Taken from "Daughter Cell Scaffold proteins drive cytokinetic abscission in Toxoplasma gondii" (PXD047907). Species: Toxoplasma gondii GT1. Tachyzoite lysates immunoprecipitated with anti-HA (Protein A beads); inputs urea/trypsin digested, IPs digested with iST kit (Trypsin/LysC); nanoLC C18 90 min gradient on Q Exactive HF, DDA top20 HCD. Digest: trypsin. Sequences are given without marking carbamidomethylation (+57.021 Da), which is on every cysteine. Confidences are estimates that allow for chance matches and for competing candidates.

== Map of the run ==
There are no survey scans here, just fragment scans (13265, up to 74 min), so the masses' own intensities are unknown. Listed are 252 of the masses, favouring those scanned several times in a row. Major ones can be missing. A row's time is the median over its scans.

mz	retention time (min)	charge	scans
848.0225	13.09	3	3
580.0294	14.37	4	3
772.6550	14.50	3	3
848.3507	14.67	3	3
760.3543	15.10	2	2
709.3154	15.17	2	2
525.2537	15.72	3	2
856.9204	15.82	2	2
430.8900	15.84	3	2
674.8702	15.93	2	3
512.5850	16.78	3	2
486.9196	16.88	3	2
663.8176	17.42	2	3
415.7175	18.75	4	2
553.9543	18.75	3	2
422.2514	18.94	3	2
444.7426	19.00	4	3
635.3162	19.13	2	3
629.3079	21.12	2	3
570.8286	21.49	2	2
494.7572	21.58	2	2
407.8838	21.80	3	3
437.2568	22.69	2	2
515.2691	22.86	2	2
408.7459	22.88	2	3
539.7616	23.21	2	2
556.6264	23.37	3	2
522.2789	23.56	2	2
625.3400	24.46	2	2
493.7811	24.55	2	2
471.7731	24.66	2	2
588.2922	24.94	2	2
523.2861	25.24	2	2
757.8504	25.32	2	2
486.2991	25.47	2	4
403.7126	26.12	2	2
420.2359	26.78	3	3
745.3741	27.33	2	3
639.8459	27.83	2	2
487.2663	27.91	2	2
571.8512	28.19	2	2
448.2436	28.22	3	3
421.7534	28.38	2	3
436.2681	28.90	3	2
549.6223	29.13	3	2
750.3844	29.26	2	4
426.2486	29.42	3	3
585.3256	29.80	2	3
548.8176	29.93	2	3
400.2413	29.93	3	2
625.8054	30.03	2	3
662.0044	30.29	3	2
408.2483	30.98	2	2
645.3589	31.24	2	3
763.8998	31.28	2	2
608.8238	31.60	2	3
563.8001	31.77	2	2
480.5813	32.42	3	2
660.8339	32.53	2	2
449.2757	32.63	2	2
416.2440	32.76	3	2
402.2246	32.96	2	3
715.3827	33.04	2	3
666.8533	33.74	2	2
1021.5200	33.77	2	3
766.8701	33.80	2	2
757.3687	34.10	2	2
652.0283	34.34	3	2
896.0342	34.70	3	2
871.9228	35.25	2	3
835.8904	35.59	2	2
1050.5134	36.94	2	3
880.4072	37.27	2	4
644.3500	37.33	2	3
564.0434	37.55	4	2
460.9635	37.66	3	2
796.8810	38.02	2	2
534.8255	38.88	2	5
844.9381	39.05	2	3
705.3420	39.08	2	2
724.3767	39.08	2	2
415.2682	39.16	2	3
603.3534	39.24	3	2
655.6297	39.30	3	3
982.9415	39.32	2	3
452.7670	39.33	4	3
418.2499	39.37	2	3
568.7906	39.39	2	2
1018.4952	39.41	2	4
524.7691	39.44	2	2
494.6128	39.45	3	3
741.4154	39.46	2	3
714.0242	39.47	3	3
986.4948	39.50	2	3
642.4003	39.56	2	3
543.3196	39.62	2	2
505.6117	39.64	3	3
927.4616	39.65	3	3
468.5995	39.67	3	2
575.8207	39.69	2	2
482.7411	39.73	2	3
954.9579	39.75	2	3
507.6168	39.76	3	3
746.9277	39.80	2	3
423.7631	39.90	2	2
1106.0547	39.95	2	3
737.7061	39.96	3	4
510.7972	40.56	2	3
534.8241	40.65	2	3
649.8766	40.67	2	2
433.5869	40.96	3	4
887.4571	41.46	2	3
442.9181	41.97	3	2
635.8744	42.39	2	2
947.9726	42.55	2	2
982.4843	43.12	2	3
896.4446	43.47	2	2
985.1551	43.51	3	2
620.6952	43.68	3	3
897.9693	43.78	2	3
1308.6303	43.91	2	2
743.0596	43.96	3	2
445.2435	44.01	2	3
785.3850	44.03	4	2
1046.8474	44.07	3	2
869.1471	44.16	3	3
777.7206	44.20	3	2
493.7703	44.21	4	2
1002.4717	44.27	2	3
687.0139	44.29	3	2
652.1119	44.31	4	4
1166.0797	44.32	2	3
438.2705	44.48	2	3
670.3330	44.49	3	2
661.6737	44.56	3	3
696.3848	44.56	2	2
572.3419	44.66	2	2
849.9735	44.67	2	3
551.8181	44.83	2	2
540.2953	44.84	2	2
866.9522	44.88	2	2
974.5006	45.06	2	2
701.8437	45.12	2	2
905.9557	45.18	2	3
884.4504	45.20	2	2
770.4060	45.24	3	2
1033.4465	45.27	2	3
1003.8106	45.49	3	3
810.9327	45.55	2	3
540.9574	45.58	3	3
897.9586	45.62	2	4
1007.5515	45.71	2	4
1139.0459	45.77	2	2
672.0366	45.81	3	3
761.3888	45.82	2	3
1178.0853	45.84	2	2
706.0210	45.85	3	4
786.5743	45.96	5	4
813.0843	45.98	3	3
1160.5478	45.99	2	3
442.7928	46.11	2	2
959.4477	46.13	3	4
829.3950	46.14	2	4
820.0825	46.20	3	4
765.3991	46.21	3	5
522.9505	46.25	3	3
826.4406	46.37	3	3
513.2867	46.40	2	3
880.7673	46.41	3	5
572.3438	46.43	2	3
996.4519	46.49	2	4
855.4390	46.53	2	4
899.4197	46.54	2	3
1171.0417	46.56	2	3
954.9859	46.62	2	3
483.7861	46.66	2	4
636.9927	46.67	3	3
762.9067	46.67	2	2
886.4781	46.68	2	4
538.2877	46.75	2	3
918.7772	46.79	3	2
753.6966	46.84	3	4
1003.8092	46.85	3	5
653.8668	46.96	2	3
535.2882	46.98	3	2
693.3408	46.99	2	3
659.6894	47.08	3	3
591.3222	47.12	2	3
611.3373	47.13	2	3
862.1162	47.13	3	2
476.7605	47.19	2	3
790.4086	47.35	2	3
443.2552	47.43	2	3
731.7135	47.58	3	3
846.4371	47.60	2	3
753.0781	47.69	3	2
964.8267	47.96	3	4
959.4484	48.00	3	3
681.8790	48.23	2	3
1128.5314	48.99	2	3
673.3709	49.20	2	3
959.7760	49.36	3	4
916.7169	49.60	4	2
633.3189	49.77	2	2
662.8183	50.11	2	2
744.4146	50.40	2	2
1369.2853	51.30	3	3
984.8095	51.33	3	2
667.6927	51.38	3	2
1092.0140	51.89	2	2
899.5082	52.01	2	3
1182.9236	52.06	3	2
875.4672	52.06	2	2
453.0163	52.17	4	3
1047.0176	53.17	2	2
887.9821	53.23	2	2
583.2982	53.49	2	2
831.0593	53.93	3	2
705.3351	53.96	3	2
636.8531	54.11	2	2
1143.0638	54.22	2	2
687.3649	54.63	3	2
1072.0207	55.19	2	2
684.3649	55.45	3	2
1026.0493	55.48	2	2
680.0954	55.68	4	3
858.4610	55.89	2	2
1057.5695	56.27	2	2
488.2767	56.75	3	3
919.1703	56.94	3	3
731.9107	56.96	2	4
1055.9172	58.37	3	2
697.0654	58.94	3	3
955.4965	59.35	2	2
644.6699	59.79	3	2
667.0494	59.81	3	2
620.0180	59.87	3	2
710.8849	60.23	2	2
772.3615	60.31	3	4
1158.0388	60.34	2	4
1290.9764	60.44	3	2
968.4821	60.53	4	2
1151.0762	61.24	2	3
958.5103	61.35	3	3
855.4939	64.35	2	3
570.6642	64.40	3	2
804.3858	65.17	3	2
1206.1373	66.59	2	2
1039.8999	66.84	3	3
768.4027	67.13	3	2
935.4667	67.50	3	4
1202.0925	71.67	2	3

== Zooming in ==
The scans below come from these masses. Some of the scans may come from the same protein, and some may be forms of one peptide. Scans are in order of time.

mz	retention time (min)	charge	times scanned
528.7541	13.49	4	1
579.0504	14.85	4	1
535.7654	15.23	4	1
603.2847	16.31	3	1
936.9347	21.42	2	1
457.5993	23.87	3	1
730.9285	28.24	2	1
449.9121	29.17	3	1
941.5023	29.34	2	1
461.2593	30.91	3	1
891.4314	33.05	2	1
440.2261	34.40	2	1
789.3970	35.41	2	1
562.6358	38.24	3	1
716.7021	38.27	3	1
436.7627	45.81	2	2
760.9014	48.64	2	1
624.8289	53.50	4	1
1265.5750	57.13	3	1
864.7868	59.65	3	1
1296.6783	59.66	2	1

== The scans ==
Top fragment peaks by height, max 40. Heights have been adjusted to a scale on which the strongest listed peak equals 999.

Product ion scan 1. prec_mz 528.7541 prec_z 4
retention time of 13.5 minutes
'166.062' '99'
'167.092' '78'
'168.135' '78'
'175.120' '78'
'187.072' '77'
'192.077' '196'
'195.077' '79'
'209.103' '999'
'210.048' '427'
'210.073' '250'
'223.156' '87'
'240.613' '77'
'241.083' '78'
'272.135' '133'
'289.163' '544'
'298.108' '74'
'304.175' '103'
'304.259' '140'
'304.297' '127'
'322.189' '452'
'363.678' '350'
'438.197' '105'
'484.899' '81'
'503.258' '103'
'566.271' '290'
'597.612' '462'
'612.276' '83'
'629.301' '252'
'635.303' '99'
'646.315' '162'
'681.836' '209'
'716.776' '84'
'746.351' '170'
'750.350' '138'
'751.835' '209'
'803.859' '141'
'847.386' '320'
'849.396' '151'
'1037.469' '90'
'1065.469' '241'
Assignment: AHLPSDEASGQRHPPAGDNR
Chance of being right: 0.99
Protein: Serine/threonine-protein phosphatase (TGGT1_311310, A0A125YWN7)
Labelled peaks: 175.120 y(1), 209.103 b(2), 272.135 y(2)-NH3, 289.163 y(2), 304.175 b(3)-H2O, 322.189 b(3), 363.678 y(7)(2+), 438.197 int PPAGD, 597.612 y(17)(3+), 612.276 y(6)-NH3, 629.301 y(6), 635.303 y(18)(3+), 646.315 y(12)(2+), 681.836 y(13)(2+), 746.351 y(14)(2+), 750.350 b(7), 803.859 y(15)(2+), 847.386 y(16)(2+)

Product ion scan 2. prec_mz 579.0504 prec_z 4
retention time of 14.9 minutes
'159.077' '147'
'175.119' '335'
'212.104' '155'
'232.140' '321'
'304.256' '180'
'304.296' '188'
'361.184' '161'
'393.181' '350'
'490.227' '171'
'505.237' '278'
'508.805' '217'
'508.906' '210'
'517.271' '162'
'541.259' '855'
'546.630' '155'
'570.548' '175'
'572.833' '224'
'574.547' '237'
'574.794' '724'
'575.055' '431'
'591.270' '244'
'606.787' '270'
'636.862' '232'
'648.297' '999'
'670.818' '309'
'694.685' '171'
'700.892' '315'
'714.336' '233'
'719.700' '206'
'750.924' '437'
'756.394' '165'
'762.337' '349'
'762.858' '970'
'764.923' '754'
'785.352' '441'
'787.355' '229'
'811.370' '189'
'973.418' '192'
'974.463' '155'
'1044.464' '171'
Assignment: RPILGRPPEQQQQHGTEEGR
Chance of being right: 0.99
Protein: KH domain protein (TGGT1_280370, S7UUK8)
Labelled peaks: 159.077 int GT, 175.119 y(1), 232.140 y(2), 361.184 y(3), 393.181 y(7)(2+), 490.227 y(4), 508.805 b(9)(2+), 572.833 b(10)(2+), 574.547 precursor-H2O(4+), 574.794 precursor-NH3(4+), 591.270 y(5), 636.862 b(11)(2+), 648.297 y(6), 694.685 b(18)(3+), 700.892 b(12)(2+), 719.700 y(19)(3+), 764.923 b(13)(2+), 785.352 y(7)

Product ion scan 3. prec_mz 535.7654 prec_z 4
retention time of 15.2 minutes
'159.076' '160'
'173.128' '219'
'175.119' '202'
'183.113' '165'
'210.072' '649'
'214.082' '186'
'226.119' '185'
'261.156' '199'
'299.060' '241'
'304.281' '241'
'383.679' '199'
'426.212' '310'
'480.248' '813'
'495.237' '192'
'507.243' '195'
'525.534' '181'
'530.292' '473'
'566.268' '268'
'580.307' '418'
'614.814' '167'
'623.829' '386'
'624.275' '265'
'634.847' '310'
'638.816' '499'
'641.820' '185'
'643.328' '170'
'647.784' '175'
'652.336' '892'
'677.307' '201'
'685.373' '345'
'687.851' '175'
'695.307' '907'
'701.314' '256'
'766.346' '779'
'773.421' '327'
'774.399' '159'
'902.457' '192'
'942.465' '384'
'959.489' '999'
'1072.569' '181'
Assignment: AAQHSAEAAGSSLGESRPATNK
Chance of being right: 0.99
Protein: KH domain protein (TGGT1_280370, S7UUK8)
Labelled peaks: 159.076 int SA, 261.156 y(2), 383.679 b(8)(2+), 480.248 y(9)(2+), 495.237 b(5), 530.292 y(5), 566.268 b(6), 580.307 y(11)(2+), 614.814 y(12)-H2O(2+), 623.829 y(12)(2+), 643.328 y(13)-H2O(2+), 652.336 y(13)(2+), 677.307 b(7)-H2O, 687.851 y(14)(2+), 695.307 b(7), 766.346 b(8), 773.421 y(7), 902.457 y(8), 942.465 y(9)-NH3, 959.489 y(9), 1072.569 y(10)

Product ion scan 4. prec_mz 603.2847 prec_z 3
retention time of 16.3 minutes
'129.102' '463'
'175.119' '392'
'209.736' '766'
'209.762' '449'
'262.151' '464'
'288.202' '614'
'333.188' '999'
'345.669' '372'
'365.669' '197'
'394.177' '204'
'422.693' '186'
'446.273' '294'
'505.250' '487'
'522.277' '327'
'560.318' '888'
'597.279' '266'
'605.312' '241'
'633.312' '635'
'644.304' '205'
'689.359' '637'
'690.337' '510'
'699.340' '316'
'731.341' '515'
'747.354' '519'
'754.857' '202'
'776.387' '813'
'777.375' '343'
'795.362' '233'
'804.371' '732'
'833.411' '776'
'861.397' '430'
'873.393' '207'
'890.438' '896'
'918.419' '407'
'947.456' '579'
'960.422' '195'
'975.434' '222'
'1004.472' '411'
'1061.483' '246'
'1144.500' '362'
Assignment: RFSGGQGGGGGGGSENLASR
Chance of being right: 0.99
Protein: KH domain protein (TGGT1_280370, S7UUK8)
Labelled peaks: 175.119 y(1), 262.151 y(2), 333.188 y(3), 345.669 b(7)(2+), 365.669 b(8)-NH3(2+), 394.177 b(9)-NH3(2+), 422.693 b(10)-NH3(2+), 446.273 y(4), 505.250 b(5), 560.318 y(5), 597.279 precursor-H2O(3+), 605.312 a(6), 633.312 b(6), 689.359 y(6), 690.337 b(7), 747.354 b(8), 776.387 y(7), 804.371 b(9), 833.411 y(8), 861.397 b(10), 873.393 y(9)-NH3, 890.438 y(9), 918.419 b(11), 947.456 y(10), 975.434 b(12), 1004.472 y(11), 1061.483 y(12)

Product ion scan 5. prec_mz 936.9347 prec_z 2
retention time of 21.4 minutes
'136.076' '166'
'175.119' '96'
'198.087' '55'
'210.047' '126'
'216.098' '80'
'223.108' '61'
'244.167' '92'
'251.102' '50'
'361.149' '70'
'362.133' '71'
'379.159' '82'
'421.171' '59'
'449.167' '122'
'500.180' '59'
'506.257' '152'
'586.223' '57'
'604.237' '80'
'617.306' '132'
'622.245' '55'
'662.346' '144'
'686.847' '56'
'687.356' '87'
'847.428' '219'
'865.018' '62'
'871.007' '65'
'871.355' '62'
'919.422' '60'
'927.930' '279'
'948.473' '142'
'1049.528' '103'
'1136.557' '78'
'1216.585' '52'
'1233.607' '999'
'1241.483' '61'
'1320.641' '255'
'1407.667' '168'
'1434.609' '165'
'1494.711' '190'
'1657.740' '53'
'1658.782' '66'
Assignment: QSYSSSPSTTGQGVTTER
Chance of being right: 0.99
Protein: KH domain protein (TGGT1_280370, S7UUK8)
Labelled peaks: 136.076 imm Y, 175.119 y(1), 198.087 b(2)-H2O, 216.098 b(2), 223.108 int SY-CO, 251.102 int SY, 361.149 b(3)-H2O, 362.133 b(3)-NH3, 379.159 b(3), 449.167 b(4)-NH3, 506.257 y(4), 617.306 y(12)(2+), 622.245 b(6)-H2O, 662.346 y(6), 847.428 y(8), 927.930 precursor-H2O(2+), 948.473 y(9), 1049.528 y(10), 1136.557 y(11), 1216.585 y(12)-NH3, 1233.607 y(12), 1320.641 y(13), 1407.667 y(14), 1494.711 y(15)

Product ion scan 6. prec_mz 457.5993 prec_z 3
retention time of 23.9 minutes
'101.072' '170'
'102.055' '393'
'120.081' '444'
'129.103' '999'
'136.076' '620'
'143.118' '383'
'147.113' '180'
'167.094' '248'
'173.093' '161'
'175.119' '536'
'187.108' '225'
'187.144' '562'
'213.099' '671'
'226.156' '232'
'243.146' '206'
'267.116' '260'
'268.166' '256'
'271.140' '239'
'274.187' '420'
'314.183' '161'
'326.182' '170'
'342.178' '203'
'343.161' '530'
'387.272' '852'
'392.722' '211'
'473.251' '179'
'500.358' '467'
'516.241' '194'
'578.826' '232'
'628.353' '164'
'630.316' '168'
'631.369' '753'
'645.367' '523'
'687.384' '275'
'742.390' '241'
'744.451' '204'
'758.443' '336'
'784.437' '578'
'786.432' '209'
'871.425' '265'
Assignment: TLRQENELIVR
Chance of being right: 0.99
Protein: Serine/threonine-protein phosphatase (TGGT1_311310, A0A125YWN7)
Labelled peaks: 101.072 imm Q, 102.055 imm E, 175.119 y(1), 187.144 a(2), 274.187 y(2), 387.272 y(3), 500.358 y(4), 578.826 y(9)(2+), 742.390 b(6), 871.425 b(7)

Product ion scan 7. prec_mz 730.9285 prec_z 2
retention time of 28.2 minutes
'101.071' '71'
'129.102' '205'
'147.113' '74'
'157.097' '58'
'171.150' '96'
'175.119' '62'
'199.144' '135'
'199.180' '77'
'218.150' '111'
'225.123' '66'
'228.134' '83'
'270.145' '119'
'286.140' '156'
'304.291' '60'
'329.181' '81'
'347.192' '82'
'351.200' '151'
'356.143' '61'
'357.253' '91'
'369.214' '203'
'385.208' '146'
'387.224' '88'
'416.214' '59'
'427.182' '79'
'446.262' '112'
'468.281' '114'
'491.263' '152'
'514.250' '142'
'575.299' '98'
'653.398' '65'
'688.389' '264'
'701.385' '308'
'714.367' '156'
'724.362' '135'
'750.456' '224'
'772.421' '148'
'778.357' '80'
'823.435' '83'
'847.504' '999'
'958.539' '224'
Assignment: VVTSVQPPPAQPLK
Chance of being right: 0.98
Protein: Serine/threonine-protein phosphatase (TGGT1_311310, A0A125YWN7)
Labelled peaks: 101.071 imm Q, 129.102 y(1)-H2O, 147.113 y(1), 171.150 a(2), 199.144 b(2), 228.134 int VQ, 357.253 y(3), 369.214 b(4)-H2O, 387.224 b(4), 416.214 int TSVQ, 468.281 b(5)-H2O, 491.263 int PPPAQ, 653.398 y(6), 750.456 y(7), 847.504 y(8), 958.539 b(10)-H2O

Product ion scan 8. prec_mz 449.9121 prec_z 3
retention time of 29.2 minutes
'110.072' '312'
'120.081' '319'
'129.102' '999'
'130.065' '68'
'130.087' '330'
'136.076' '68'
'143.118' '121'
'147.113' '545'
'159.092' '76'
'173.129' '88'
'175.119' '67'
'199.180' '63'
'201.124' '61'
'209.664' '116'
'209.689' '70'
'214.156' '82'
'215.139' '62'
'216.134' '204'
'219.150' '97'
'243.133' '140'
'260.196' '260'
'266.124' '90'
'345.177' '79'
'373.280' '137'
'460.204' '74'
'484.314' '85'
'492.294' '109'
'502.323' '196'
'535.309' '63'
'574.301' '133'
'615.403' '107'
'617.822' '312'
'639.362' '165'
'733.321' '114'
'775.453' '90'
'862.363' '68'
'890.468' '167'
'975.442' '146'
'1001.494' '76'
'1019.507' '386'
Assignment: LSKEDCLELIK
Chance of being right: 0.99
Protein: Serine/threonine-protein phosphatase (TGGT1_311310, A0A125YWN7)
Labelled peaks: 129.102 y(1)-H2O, 130.087 y(1)-NH3, 147.113 y(1), 173.129 a(2), 201.124 b(2), 215.139 int LE-CO, 216.134 int SK, 243.133 int LE, 260.196 y(2), 345.177 int SKE, 373.280 y(3), 460.204 int SKED, 484.314 y(4)-H2O, 502.323 y(4), 574.301 y(9)(2+), 615.403 y(5), 617.822 y(10)(2+), 733.321 b(6), 890.468 y(7), 975.442 b(8), 1001.494 y(8)-H2O, 1019.507 y(8)

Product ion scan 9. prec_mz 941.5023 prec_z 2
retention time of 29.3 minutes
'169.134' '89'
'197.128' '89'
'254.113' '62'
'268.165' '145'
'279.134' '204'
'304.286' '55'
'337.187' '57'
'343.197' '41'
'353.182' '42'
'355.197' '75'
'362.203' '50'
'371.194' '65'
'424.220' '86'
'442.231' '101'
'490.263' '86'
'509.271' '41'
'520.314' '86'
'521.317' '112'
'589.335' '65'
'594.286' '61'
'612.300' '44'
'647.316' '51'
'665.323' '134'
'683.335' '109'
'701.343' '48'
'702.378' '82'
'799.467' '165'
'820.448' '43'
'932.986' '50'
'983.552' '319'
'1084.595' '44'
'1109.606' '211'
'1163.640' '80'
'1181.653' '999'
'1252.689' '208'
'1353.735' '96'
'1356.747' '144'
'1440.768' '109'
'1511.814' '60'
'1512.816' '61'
Assignment: SSPVASTAPTPSPLVQSQK
Chance of being right: 0.99
Protein: KH domain protein (TGGT1_280370, S7UUK8)
Labelled peaks: 169.134 int PV-CO, 197.128 int PV, 254.113 b(3)-H2O, 268.165 int PVA, 343.197 a(4), 353.182 b(4)-H2O, 355.197 int SPVA, 362.203 y(3), 371.194 b(4), 424.220 b(5)-H2O, 442.231 b(5), 490.263 y(4), 589.335 y(5), 612.300 b(7)-H2O, 683.335 b(8)-H2O, 701.343 b(8), 799.467 y(7), 932.986 precursor-NH3(2+), 983.552 y(9), 1084.595 y(10), 1163.640 y(11)-H2O, 1181.653 y(11), 1252.689 y(12), 1353.735 y(13), 1440.768 y(14), 1511.814 y(15), 1512.816 y(15) 13C

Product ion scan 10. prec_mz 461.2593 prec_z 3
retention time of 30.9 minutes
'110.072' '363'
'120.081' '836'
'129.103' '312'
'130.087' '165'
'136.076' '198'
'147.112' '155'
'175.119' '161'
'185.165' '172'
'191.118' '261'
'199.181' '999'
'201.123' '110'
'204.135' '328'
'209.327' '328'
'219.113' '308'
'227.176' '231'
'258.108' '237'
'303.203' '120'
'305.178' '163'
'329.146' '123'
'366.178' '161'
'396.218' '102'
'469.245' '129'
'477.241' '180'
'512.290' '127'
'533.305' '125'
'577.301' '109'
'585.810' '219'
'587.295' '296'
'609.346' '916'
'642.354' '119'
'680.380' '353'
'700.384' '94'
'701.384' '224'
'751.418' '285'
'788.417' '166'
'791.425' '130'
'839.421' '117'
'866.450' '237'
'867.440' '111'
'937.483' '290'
Assignment: LLFAADAAPTHVR
Chance of being right: 0.99
Protein: Cytochrome b5 family heme/steroid binding domain-containing protein (TGGT1_313580, S7W282)
Labelled peaks: 110.072 imm H, 120.081 imm F, 175.119 y(1), 191.118 int FA-CO, 199.181 a(2), 219.113 int FA, 227.176 b(2), 258.108 int AAD, 305.178 y(5)(2+), 329.146 int AADA, 469.245 y(9)(2+), 512.290 y(4), 609.346 y(5), 680.380 y(6), 751.418 y(7), 866.450 y(8), 937.483 y(9)

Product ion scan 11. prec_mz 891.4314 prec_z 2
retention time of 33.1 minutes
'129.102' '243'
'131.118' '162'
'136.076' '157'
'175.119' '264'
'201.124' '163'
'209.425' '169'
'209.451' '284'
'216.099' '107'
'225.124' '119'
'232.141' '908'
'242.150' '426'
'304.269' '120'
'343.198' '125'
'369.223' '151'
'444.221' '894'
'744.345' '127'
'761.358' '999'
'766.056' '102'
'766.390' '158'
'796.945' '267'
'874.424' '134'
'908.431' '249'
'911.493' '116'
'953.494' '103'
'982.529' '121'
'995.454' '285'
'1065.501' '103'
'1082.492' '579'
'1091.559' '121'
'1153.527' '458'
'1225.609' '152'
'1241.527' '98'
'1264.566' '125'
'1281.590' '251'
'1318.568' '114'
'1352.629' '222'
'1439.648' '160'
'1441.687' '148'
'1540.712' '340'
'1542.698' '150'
Assignment: IQTSAQASSFPGYPN(deam)GR
Chance of being right: 0.99
Protein: KH domain protein (TGGT1_280370, S7UUK8)
Labelled peaks: 136.076 imm Y, 175.119 y(1), 225.124 b(2)-NH3, 232.141 y(2), 242.150 b(2), 343.198 b(3), 444.221 y(4), 761.358 y(7), 874.424 b(9), 908.431 y(8), 995.454 y(9), 1082.492 y(10), 1153.527 y(11), 1264.566 y(12)-NH3, 1281.590 y(12), 1352.629 y(13), 1439.648 y(14), 1540.712 y(15)

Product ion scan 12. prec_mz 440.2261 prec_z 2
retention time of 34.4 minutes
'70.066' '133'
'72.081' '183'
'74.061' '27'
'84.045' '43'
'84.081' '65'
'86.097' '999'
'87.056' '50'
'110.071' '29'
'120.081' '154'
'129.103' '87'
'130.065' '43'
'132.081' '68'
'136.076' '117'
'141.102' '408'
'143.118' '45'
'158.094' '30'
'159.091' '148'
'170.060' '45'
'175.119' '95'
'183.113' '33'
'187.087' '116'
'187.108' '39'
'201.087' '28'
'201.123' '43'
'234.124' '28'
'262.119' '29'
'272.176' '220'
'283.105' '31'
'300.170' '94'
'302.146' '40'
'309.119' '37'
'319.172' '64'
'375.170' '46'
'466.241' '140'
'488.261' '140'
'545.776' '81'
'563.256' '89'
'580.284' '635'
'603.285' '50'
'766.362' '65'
Assignment: LWNFSGR
Chance of being right: 0.99
Protein: KH domain protein (TGGT1_280370, S7UUK8)
Labelled peaks: 86.097 imm L/I, 87.056 imm N, 120.081 imm F, 158.094 y(1)-NH3, 159.091 imm W, 175.119 y(1), 234.124 int NF-CO, 262.119 int NF, 272.176 a(2), 300.170 b(2), 302.146 y(3)-NH3, 319.172 y(3), 375.170 y(6)-NH3(2+), 466.241 y(4), 563.256 y(5)-NH3, 580.284 y(5), 766.362 y(6)

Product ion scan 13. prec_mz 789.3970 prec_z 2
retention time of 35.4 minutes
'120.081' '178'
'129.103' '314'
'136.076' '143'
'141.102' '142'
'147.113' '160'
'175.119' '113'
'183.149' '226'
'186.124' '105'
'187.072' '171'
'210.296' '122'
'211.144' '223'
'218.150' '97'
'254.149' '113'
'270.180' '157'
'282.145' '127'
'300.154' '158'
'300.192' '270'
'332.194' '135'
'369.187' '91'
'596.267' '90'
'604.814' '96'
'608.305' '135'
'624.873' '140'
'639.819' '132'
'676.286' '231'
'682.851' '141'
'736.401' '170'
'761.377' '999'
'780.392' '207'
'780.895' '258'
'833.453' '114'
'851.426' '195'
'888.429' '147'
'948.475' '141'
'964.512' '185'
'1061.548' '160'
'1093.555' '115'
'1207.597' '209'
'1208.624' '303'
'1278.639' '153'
Assignment: EGIANELDKFENAK
Chance of being right: 0.99
Protein: Serine/threonine-protein phosphatase (TGGT1_311310, A0A125YWN7)
Labelled peaks: 120.081 imm F, 129.103 y(1)-H2O, 147.113 y(1), 187.072 b(2), 218.150 y(2), 282.145 b(3)-H2O, 300.154 b(3), 332.194 y(3), 596.267 b(6)-H2O, 608.305 y(5), 639.819 y(11)(2+), 736.401 y(6), 780.392 precursor-H2O(2+), 780.895 precursor-H2O(2+) 13C, 851.426 y(7), 964.512 y(8), 1093.555 y(9), 1207.597 y(10), 1278.639 y(11)

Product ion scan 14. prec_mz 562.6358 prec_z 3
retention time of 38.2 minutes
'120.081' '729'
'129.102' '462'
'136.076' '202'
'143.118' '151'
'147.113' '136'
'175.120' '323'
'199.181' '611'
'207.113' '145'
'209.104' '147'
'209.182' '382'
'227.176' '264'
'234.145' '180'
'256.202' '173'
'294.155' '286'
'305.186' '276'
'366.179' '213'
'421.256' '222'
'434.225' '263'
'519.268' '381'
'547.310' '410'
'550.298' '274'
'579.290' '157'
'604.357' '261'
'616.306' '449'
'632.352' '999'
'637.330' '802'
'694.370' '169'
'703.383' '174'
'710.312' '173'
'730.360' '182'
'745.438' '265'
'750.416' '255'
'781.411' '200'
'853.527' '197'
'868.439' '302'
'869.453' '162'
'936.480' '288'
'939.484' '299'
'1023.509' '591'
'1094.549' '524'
Assignment: ILVEHAGTDISEVFR
Chance of being right: 0.99
Protein: Cytochrome b5 family heme/steroid binding domain-containing protein (TGGT1_313580, S7W282)
Labelled peaks: 120.081 imm F, 175.120 y(1), 199.181 a(2), 209.104 int HA, 227.176 b(2), 366.179 int VEH, 421.256 y(3), 550.298 y(4), 616.306 y(11)(2+), 637.330 y(5), 730.360 y(13)(2+), 750.416 y(6), 936.480 b(9), 1023.509 y(9), 1094.549 y(10)

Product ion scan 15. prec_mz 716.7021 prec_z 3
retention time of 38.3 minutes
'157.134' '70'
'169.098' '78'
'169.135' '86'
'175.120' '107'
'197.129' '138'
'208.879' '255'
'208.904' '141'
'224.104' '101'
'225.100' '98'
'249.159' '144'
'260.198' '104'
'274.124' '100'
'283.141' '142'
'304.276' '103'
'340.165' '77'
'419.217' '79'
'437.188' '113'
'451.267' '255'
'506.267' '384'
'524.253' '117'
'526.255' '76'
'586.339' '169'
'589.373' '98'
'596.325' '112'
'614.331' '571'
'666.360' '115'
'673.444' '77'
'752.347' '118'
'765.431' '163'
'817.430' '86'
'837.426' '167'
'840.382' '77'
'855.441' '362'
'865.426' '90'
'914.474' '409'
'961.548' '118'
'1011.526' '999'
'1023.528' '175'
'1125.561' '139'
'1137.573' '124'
Assignment: HSLLYPSGPANPPNWQELK
Chance of being right: 0.99
Protein: Serine/threonine-protein phosphatase (TGGT1_311310, A0A125YWN7)
Labelled peaks: 169.098 int PA, 225.100 b(2), 260.198 y(2), 283.141 int PAN, 340.165 int GPAN, 419.217 b(8)-H2O(2+), 451.267 b(4), 506.267 y(8)(2+), 586.339 a(5), 596.325 b(5)-H2O, 614.331 b(5), 817.430 y(6), 837.426 b(8)-H2O, 855.441 b(8), 914.474 y(7), 1011.526 y(8), 1023.528 b(10), 1125.561 y(9), 1137.573 b(11)

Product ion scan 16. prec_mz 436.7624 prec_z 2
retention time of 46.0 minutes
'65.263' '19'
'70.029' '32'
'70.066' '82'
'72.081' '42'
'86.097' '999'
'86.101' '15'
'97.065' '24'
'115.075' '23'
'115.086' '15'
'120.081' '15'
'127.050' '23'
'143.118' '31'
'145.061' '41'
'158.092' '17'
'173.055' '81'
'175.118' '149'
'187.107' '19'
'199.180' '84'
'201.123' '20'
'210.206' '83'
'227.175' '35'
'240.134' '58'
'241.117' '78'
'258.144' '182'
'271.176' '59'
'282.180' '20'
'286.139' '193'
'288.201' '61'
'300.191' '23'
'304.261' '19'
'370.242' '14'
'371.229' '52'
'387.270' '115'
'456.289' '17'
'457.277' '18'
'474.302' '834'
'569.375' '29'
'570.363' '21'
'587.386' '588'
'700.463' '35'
Assignment: N(deam)GLLSVLR
Chance of being right: 0.95
Protein: Serine/threonine-protein phosphatase (TGGT1_311310, A0A125YWN7)
Labelled peaks: 72.081 imm V, 86.097 imm L/I, 145.061 a(2), 158.092 y(1)-NH3, 173.055 b(2), 175.118 y(1), 187.107 int SV, 199.180 int LL-CO, 201.123 int LS, 227.175 int LL, 258.144 a(3), 271.176 y(2)-NH3, 282.180 int LSV-H2O, 286.139 b(3), 288.201 y(2), 300.191 int LSV, 370.242 y(3)-NH3, 371.229 int GLLS, 387.270 y(3), 456.289 y(4)-H2O, 457.277 y(4)-NH3, 474.302 y(4), 569.375 y(5)-H2O, 570.363 y(5)-NH3, 587.386 y(5), 700.463 y(6)

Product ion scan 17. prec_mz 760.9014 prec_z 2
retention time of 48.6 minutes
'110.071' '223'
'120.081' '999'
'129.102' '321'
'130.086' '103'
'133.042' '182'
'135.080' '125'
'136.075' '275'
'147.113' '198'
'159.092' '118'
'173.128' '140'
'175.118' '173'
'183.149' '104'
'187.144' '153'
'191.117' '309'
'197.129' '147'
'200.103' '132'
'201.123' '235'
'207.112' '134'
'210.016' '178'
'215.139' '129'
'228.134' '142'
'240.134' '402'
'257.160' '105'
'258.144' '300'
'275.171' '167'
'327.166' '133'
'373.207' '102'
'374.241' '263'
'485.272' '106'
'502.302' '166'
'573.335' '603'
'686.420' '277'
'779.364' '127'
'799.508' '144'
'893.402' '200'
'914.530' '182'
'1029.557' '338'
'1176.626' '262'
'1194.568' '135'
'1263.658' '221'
Assignment: GSLSFDDLIAQVQK
Chance of being right: 0.99
Protein: KH domain protein (TGGT1_280370, S7UUK8)
Labelled peaks: 120.081 imm F, 129.102 y(1)-H2O, 130.086 y(1)-NH3, 147.113 y(1), 173.128 int SL-CO, 200.103 int AQ, 201.123 int SL, 228.134 int QV, 240.134 b(3)-H2O, 257.160 y(2)-H2O, 258.144 b(3), 275.171 y(2), 327.166 b(4)-H2O, 374.241 y(3), 485.272 y(4)-NH3, 502.302 y(4), 573.335 y(5), 686.420 y(6), 799.508 y(7), 914.530 y(8), 1029.557 y(9), 1176.626 y(10), 1263.658 y(11)

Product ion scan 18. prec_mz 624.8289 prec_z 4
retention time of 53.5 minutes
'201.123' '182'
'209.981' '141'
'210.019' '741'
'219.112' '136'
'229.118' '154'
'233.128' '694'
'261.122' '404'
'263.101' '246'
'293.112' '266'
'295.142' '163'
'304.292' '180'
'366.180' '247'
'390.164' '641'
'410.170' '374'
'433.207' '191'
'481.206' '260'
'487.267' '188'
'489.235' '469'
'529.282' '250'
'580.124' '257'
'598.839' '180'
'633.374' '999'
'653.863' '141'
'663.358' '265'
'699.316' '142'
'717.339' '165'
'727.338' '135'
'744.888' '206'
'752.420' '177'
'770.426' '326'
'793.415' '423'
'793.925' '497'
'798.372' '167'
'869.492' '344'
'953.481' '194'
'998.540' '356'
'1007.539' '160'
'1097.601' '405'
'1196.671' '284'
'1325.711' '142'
Assignment: AVFDFFALPYEVVEVHPFNKK
Chance of being right: 0.99
Protein: Glutathione S-transferase, N-terminal domain-containing protein (TGGT1_249630, S7V075)
Labelled peaks: 366.180 int FFA, 390.164 int PYE, 410.170 int FDF, 433.207 b(4), 481.206 int DFFA, 529.282 y(13)(3+), 598.839 y(10)(2+), 633.374 y(5), 663.358 y(11)(2+), 717.339 int PYEVVE, 727.338 b(6), 744.888 y(12)(2+), 770.426 y(6), 793.415 y(13)(2+), 798.372 b(7), 869.492 y(7), 998.540 y(8), 1097.601 y(9), 1196.671 y(10), 1325.711 y(11)

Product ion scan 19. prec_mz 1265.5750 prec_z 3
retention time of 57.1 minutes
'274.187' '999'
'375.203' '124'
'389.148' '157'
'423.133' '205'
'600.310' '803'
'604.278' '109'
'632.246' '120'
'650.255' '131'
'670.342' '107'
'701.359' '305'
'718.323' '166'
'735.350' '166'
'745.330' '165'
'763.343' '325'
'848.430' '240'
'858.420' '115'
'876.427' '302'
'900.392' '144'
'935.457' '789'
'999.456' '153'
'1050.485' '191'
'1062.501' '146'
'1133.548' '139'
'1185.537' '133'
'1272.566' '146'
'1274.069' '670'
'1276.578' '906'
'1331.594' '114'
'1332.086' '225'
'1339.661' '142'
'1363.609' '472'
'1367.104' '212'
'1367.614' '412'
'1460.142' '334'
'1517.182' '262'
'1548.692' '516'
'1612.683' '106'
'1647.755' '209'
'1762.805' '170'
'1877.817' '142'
Assignment: GGLFCDLLWADPLDESKDDVGQSPEDSFTPNDVR
Chance of being right: 0.99
Protein: Serine/threonine-protein phosphatase (TGGT1_311310, A0A125YWN7)
Labelled peaks: 274.187 y(2), 375.203 b(4), 389.148 int CDL, 423.133 int FCD, 600.310 y(5), 632.246 b(6)-H2O, 650.255 b(6), 670.342 int PLDESK, 701.359 y(6), 735.350 a(7), 745.330 b(7)-H2O, 763.343 b(7), 848.430 y(7), 858.420 b(8)-H2O, 876.427 b(8), 935.457 y(8), 1050.485 y(9), 1062.501 b(9), 1133.548 b(10), 1274.069 y(23)(2+), 1276.578 y(11), 1331.594 y(24)(2+), 1332.086 y(24)(2+) 13C, 1363.609 y(12), 1367.104 y(25)(2+), 1367.614 y(25)(2+) 13C, 1460.142 y(26)(2+), 1548.692 y(14), 1647.755 y(15), 1762.805 y(16), 1877.817 y(17)

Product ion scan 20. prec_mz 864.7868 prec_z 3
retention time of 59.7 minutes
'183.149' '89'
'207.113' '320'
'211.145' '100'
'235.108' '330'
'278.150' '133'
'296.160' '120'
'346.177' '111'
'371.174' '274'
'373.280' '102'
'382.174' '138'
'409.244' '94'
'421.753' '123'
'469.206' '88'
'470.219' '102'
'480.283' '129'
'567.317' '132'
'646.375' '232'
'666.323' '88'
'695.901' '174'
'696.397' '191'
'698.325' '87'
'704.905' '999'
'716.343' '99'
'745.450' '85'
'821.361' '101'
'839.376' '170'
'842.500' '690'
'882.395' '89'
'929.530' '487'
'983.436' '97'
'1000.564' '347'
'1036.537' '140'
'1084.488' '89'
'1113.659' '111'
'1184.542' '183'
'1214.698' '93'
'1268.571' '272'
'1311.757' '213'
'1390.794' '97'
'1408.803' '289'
Assignment: SFFSPLCPFTPPTLASPVSADLLK
Chance of being right: 0.99
Protein: Cytochrome b5 family heme/steroid binding domain-containing protein (TGGT1_313580, S7W282)
Labelled peaks: 183.149 int PL-CO, 207.113 a(2), 211.145 int PL, 235.108 b(2), 278.150 int TPP-H2O, 296.160 int TPP, 346.177 int PFT, 371.174 int PLC, 373.280 y(3), 382.174 b(3), 409.244 int PPTL, 421.753 y(8)(2+), 469.206 b(4), 480.283 int PPTLA, 567.317 int PPTLAS, 646.375 y(6), 695.901 y(14)-H2O(2+), 696.397 y(14)-NH3(2+), 704.905 y(14)(2+), 716.343 int PLCPFT, 745.450 y(7), 821.361 b(7)-H2O, 839.376 b(7), 842.500 y(8), 929.530 y(9), 1000.564 y(10), 1113.659 y(11), 1184.542 b(10), 1214.698 y(12), 1311.757 y(13), 1390.794 y(14)-H2O, 1408.803 y(14)
Likely also present: GLNIFNAALLLADPSTTTDAEYQR/3 at m/z 865.44, with 666.323 y(5), 882.395 y(7), 983.436 y(8), 1084.488 y(9), 1268.571 y(11)

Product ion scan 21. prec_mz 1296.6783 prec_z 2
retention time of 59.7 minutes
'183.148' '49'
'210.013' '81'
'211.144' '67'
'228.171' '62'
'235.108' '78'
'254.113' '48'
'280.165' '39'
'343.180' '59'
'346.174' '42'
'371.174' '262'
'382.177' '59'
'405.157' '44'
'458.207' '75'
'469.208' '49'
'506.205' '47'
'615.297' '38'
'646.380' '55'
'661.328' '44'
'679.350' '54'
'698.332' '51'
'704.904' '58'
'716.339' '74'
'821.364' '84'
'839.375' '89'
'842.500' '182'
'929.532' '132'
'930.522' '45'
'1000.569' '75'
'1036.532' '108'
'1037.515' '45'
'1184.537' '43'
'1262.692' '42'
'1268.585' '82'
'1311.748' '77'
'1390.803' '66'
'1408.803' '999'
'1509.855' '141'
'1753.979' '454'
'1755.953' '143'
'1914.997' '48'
The same neutral mass as scan 20, at another charge and at about the same time. Recurring here: scan 20's b(10), y(6), y(8), y(9), y(10), y(13), y(14) and y(14)(2+).
Assignment: SFFSPLCPFTPPTLASPVSADLLK
Chance of being right: 0.99
Protein: Cytochrome b5 family heme/steroid binding domain-containing protein (TGGT1_313580, S7W282)
Labelled peaks: 183.148 int PL-CO, 211.144 int PL, 235.108 b(2), 346.174 int PFT, 371.174 int PLC, 382.177 b(3), 405.157 int CPF, 458.207 int SPLC, 469.208 b(4), 506.205 int CPFT, 615.297 int PLCPF, 646.380 y(6), 661.328 b(6)-H2O, 679.350 b(6), 704.904 y(14)(2+), 821.364 b(7)-H2O, 839.375 b(7), 842.500 y(8), 929.532 y(9), 1000.569 y(10), 1184.537 b(10), 1311.748 y(13), 1390.803 y(14)-H2O, 1408.803 y(14), 1509.855 y(15), 1753.979 y(17)

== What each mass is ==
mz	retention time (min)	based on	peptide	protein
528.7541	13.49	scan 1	AHLPSDEASGQRHPPAGDNR	Serine/threonine-protein phosphatase (A0A125YWN7)
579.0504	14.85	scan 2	RPILGRPPEQQQQHGTEEGR	KH domain protein (S7UUK8)
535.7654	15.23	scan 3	AAQHSAEAAGSSLGESRPATNK	KH domain protein (S7UUK8)
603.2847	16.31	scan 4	RFSGGQGGGGGGGSENLASR	KH domain protein (S7UUK8)
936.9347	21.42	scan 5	QSYSSSPSTTGQGVTTER	KH domain protein (S7UUK8)
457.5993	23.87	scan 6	TLRQENELIVR	Serine/threonine-protein phosphatase (A0A125YWN7)
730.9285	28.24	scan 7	VVTSVQPPPAQPLK	Serine/threonine-protein phosphatase (A0A125YWN7)
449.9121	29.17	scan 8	LSKEDCLELIK	Serine/threonine-protein phosphatase (A0A125YWN7)
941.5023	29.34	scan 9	SSPVASTAPTPSPLVQSQK	KH domain protein (S7UUK8)
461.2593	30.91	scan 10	LLFAADAAPTHVR	Cytochrome b5 family heme/steroid binding domain-containing protein (S7W282)
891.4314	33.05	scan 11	IQTSAQASSFPGYPN(deam)GR	KH domain protein (S7UUK8)
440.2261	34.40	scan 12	LWNFSGR	KH domain protein (S7UUK8)
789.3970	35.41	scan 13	EGIANELDKFENAK	Serine/threonine-protein phosphatase (A0A125YWN7)
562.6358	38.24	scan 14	ILVEHAGTDISEVFR	Cytochrome b5 family heme/steroid binding domain-containing protein (S7W282)
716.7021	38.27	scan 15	HSLLYPSGPANPPNWQELK	Serine/threonine-protein phosphatase (A0A125YWN7)
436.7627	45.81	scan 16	N(deam)GLLSVLR	Serine/threonine-protein phosphatase (A0A125YWN7)
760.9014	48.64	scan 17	GSLSFDDLIAQVQK	KH domain protein (S7UUK8)
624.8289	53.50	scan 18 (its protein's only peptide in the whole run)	AVFDFFALPYEVVEVHPFNKK	Glutathione S-transferase, N-terminal domain-containing protein (S7V075) (rests on one peptide)
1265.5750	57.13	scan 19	GGLFCDLLWADPLDESKDDVGQSPEDSFTPNDVR	Serine/threonine-protein phosphatase (A0A125YWN7)
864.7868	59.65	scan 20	SFFSPLCPFTPPTLASPVSADLLK	Cytochrome b5 family heme/steroid binding domain-containing protein (S7W282)
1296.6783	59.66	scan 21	SFFSPLCPFTPPTLASPVSADLLK	Cytochrome b5 family heme/steroid binding domain-containing protein (S7W282)

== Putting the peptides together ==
- Scans 1, 6, 7, 8, 13, 15, 16 and 19: 8 peptides of Serine/threonine-protein phosphatase (TGGT1_311310, A0A125YWN7). These scans cover residues 12-44, 53-63, 221-254, 272-279, 397-416, 441-451 and 471-484 of its 501 residues.
- Scans 2, 3, 4, 5, 9, 11, 12 and 17: 8 peptides of KH domain protein (TGGT1_280370, S7UUK8). These scans cover residues 17-34, 162-180, 283-303, 349-368, 486-507, 595-611 and 726-745 of its 761 residues.
- Scans 10, 14, 20 and 21: 3 peptides of Cytochrome b5 family heme/steroid binding domain-containing protein (TGGT1_313580, S7W282). These scans cover residues 158-170, 193-216 and 395-409 of its 431 residues.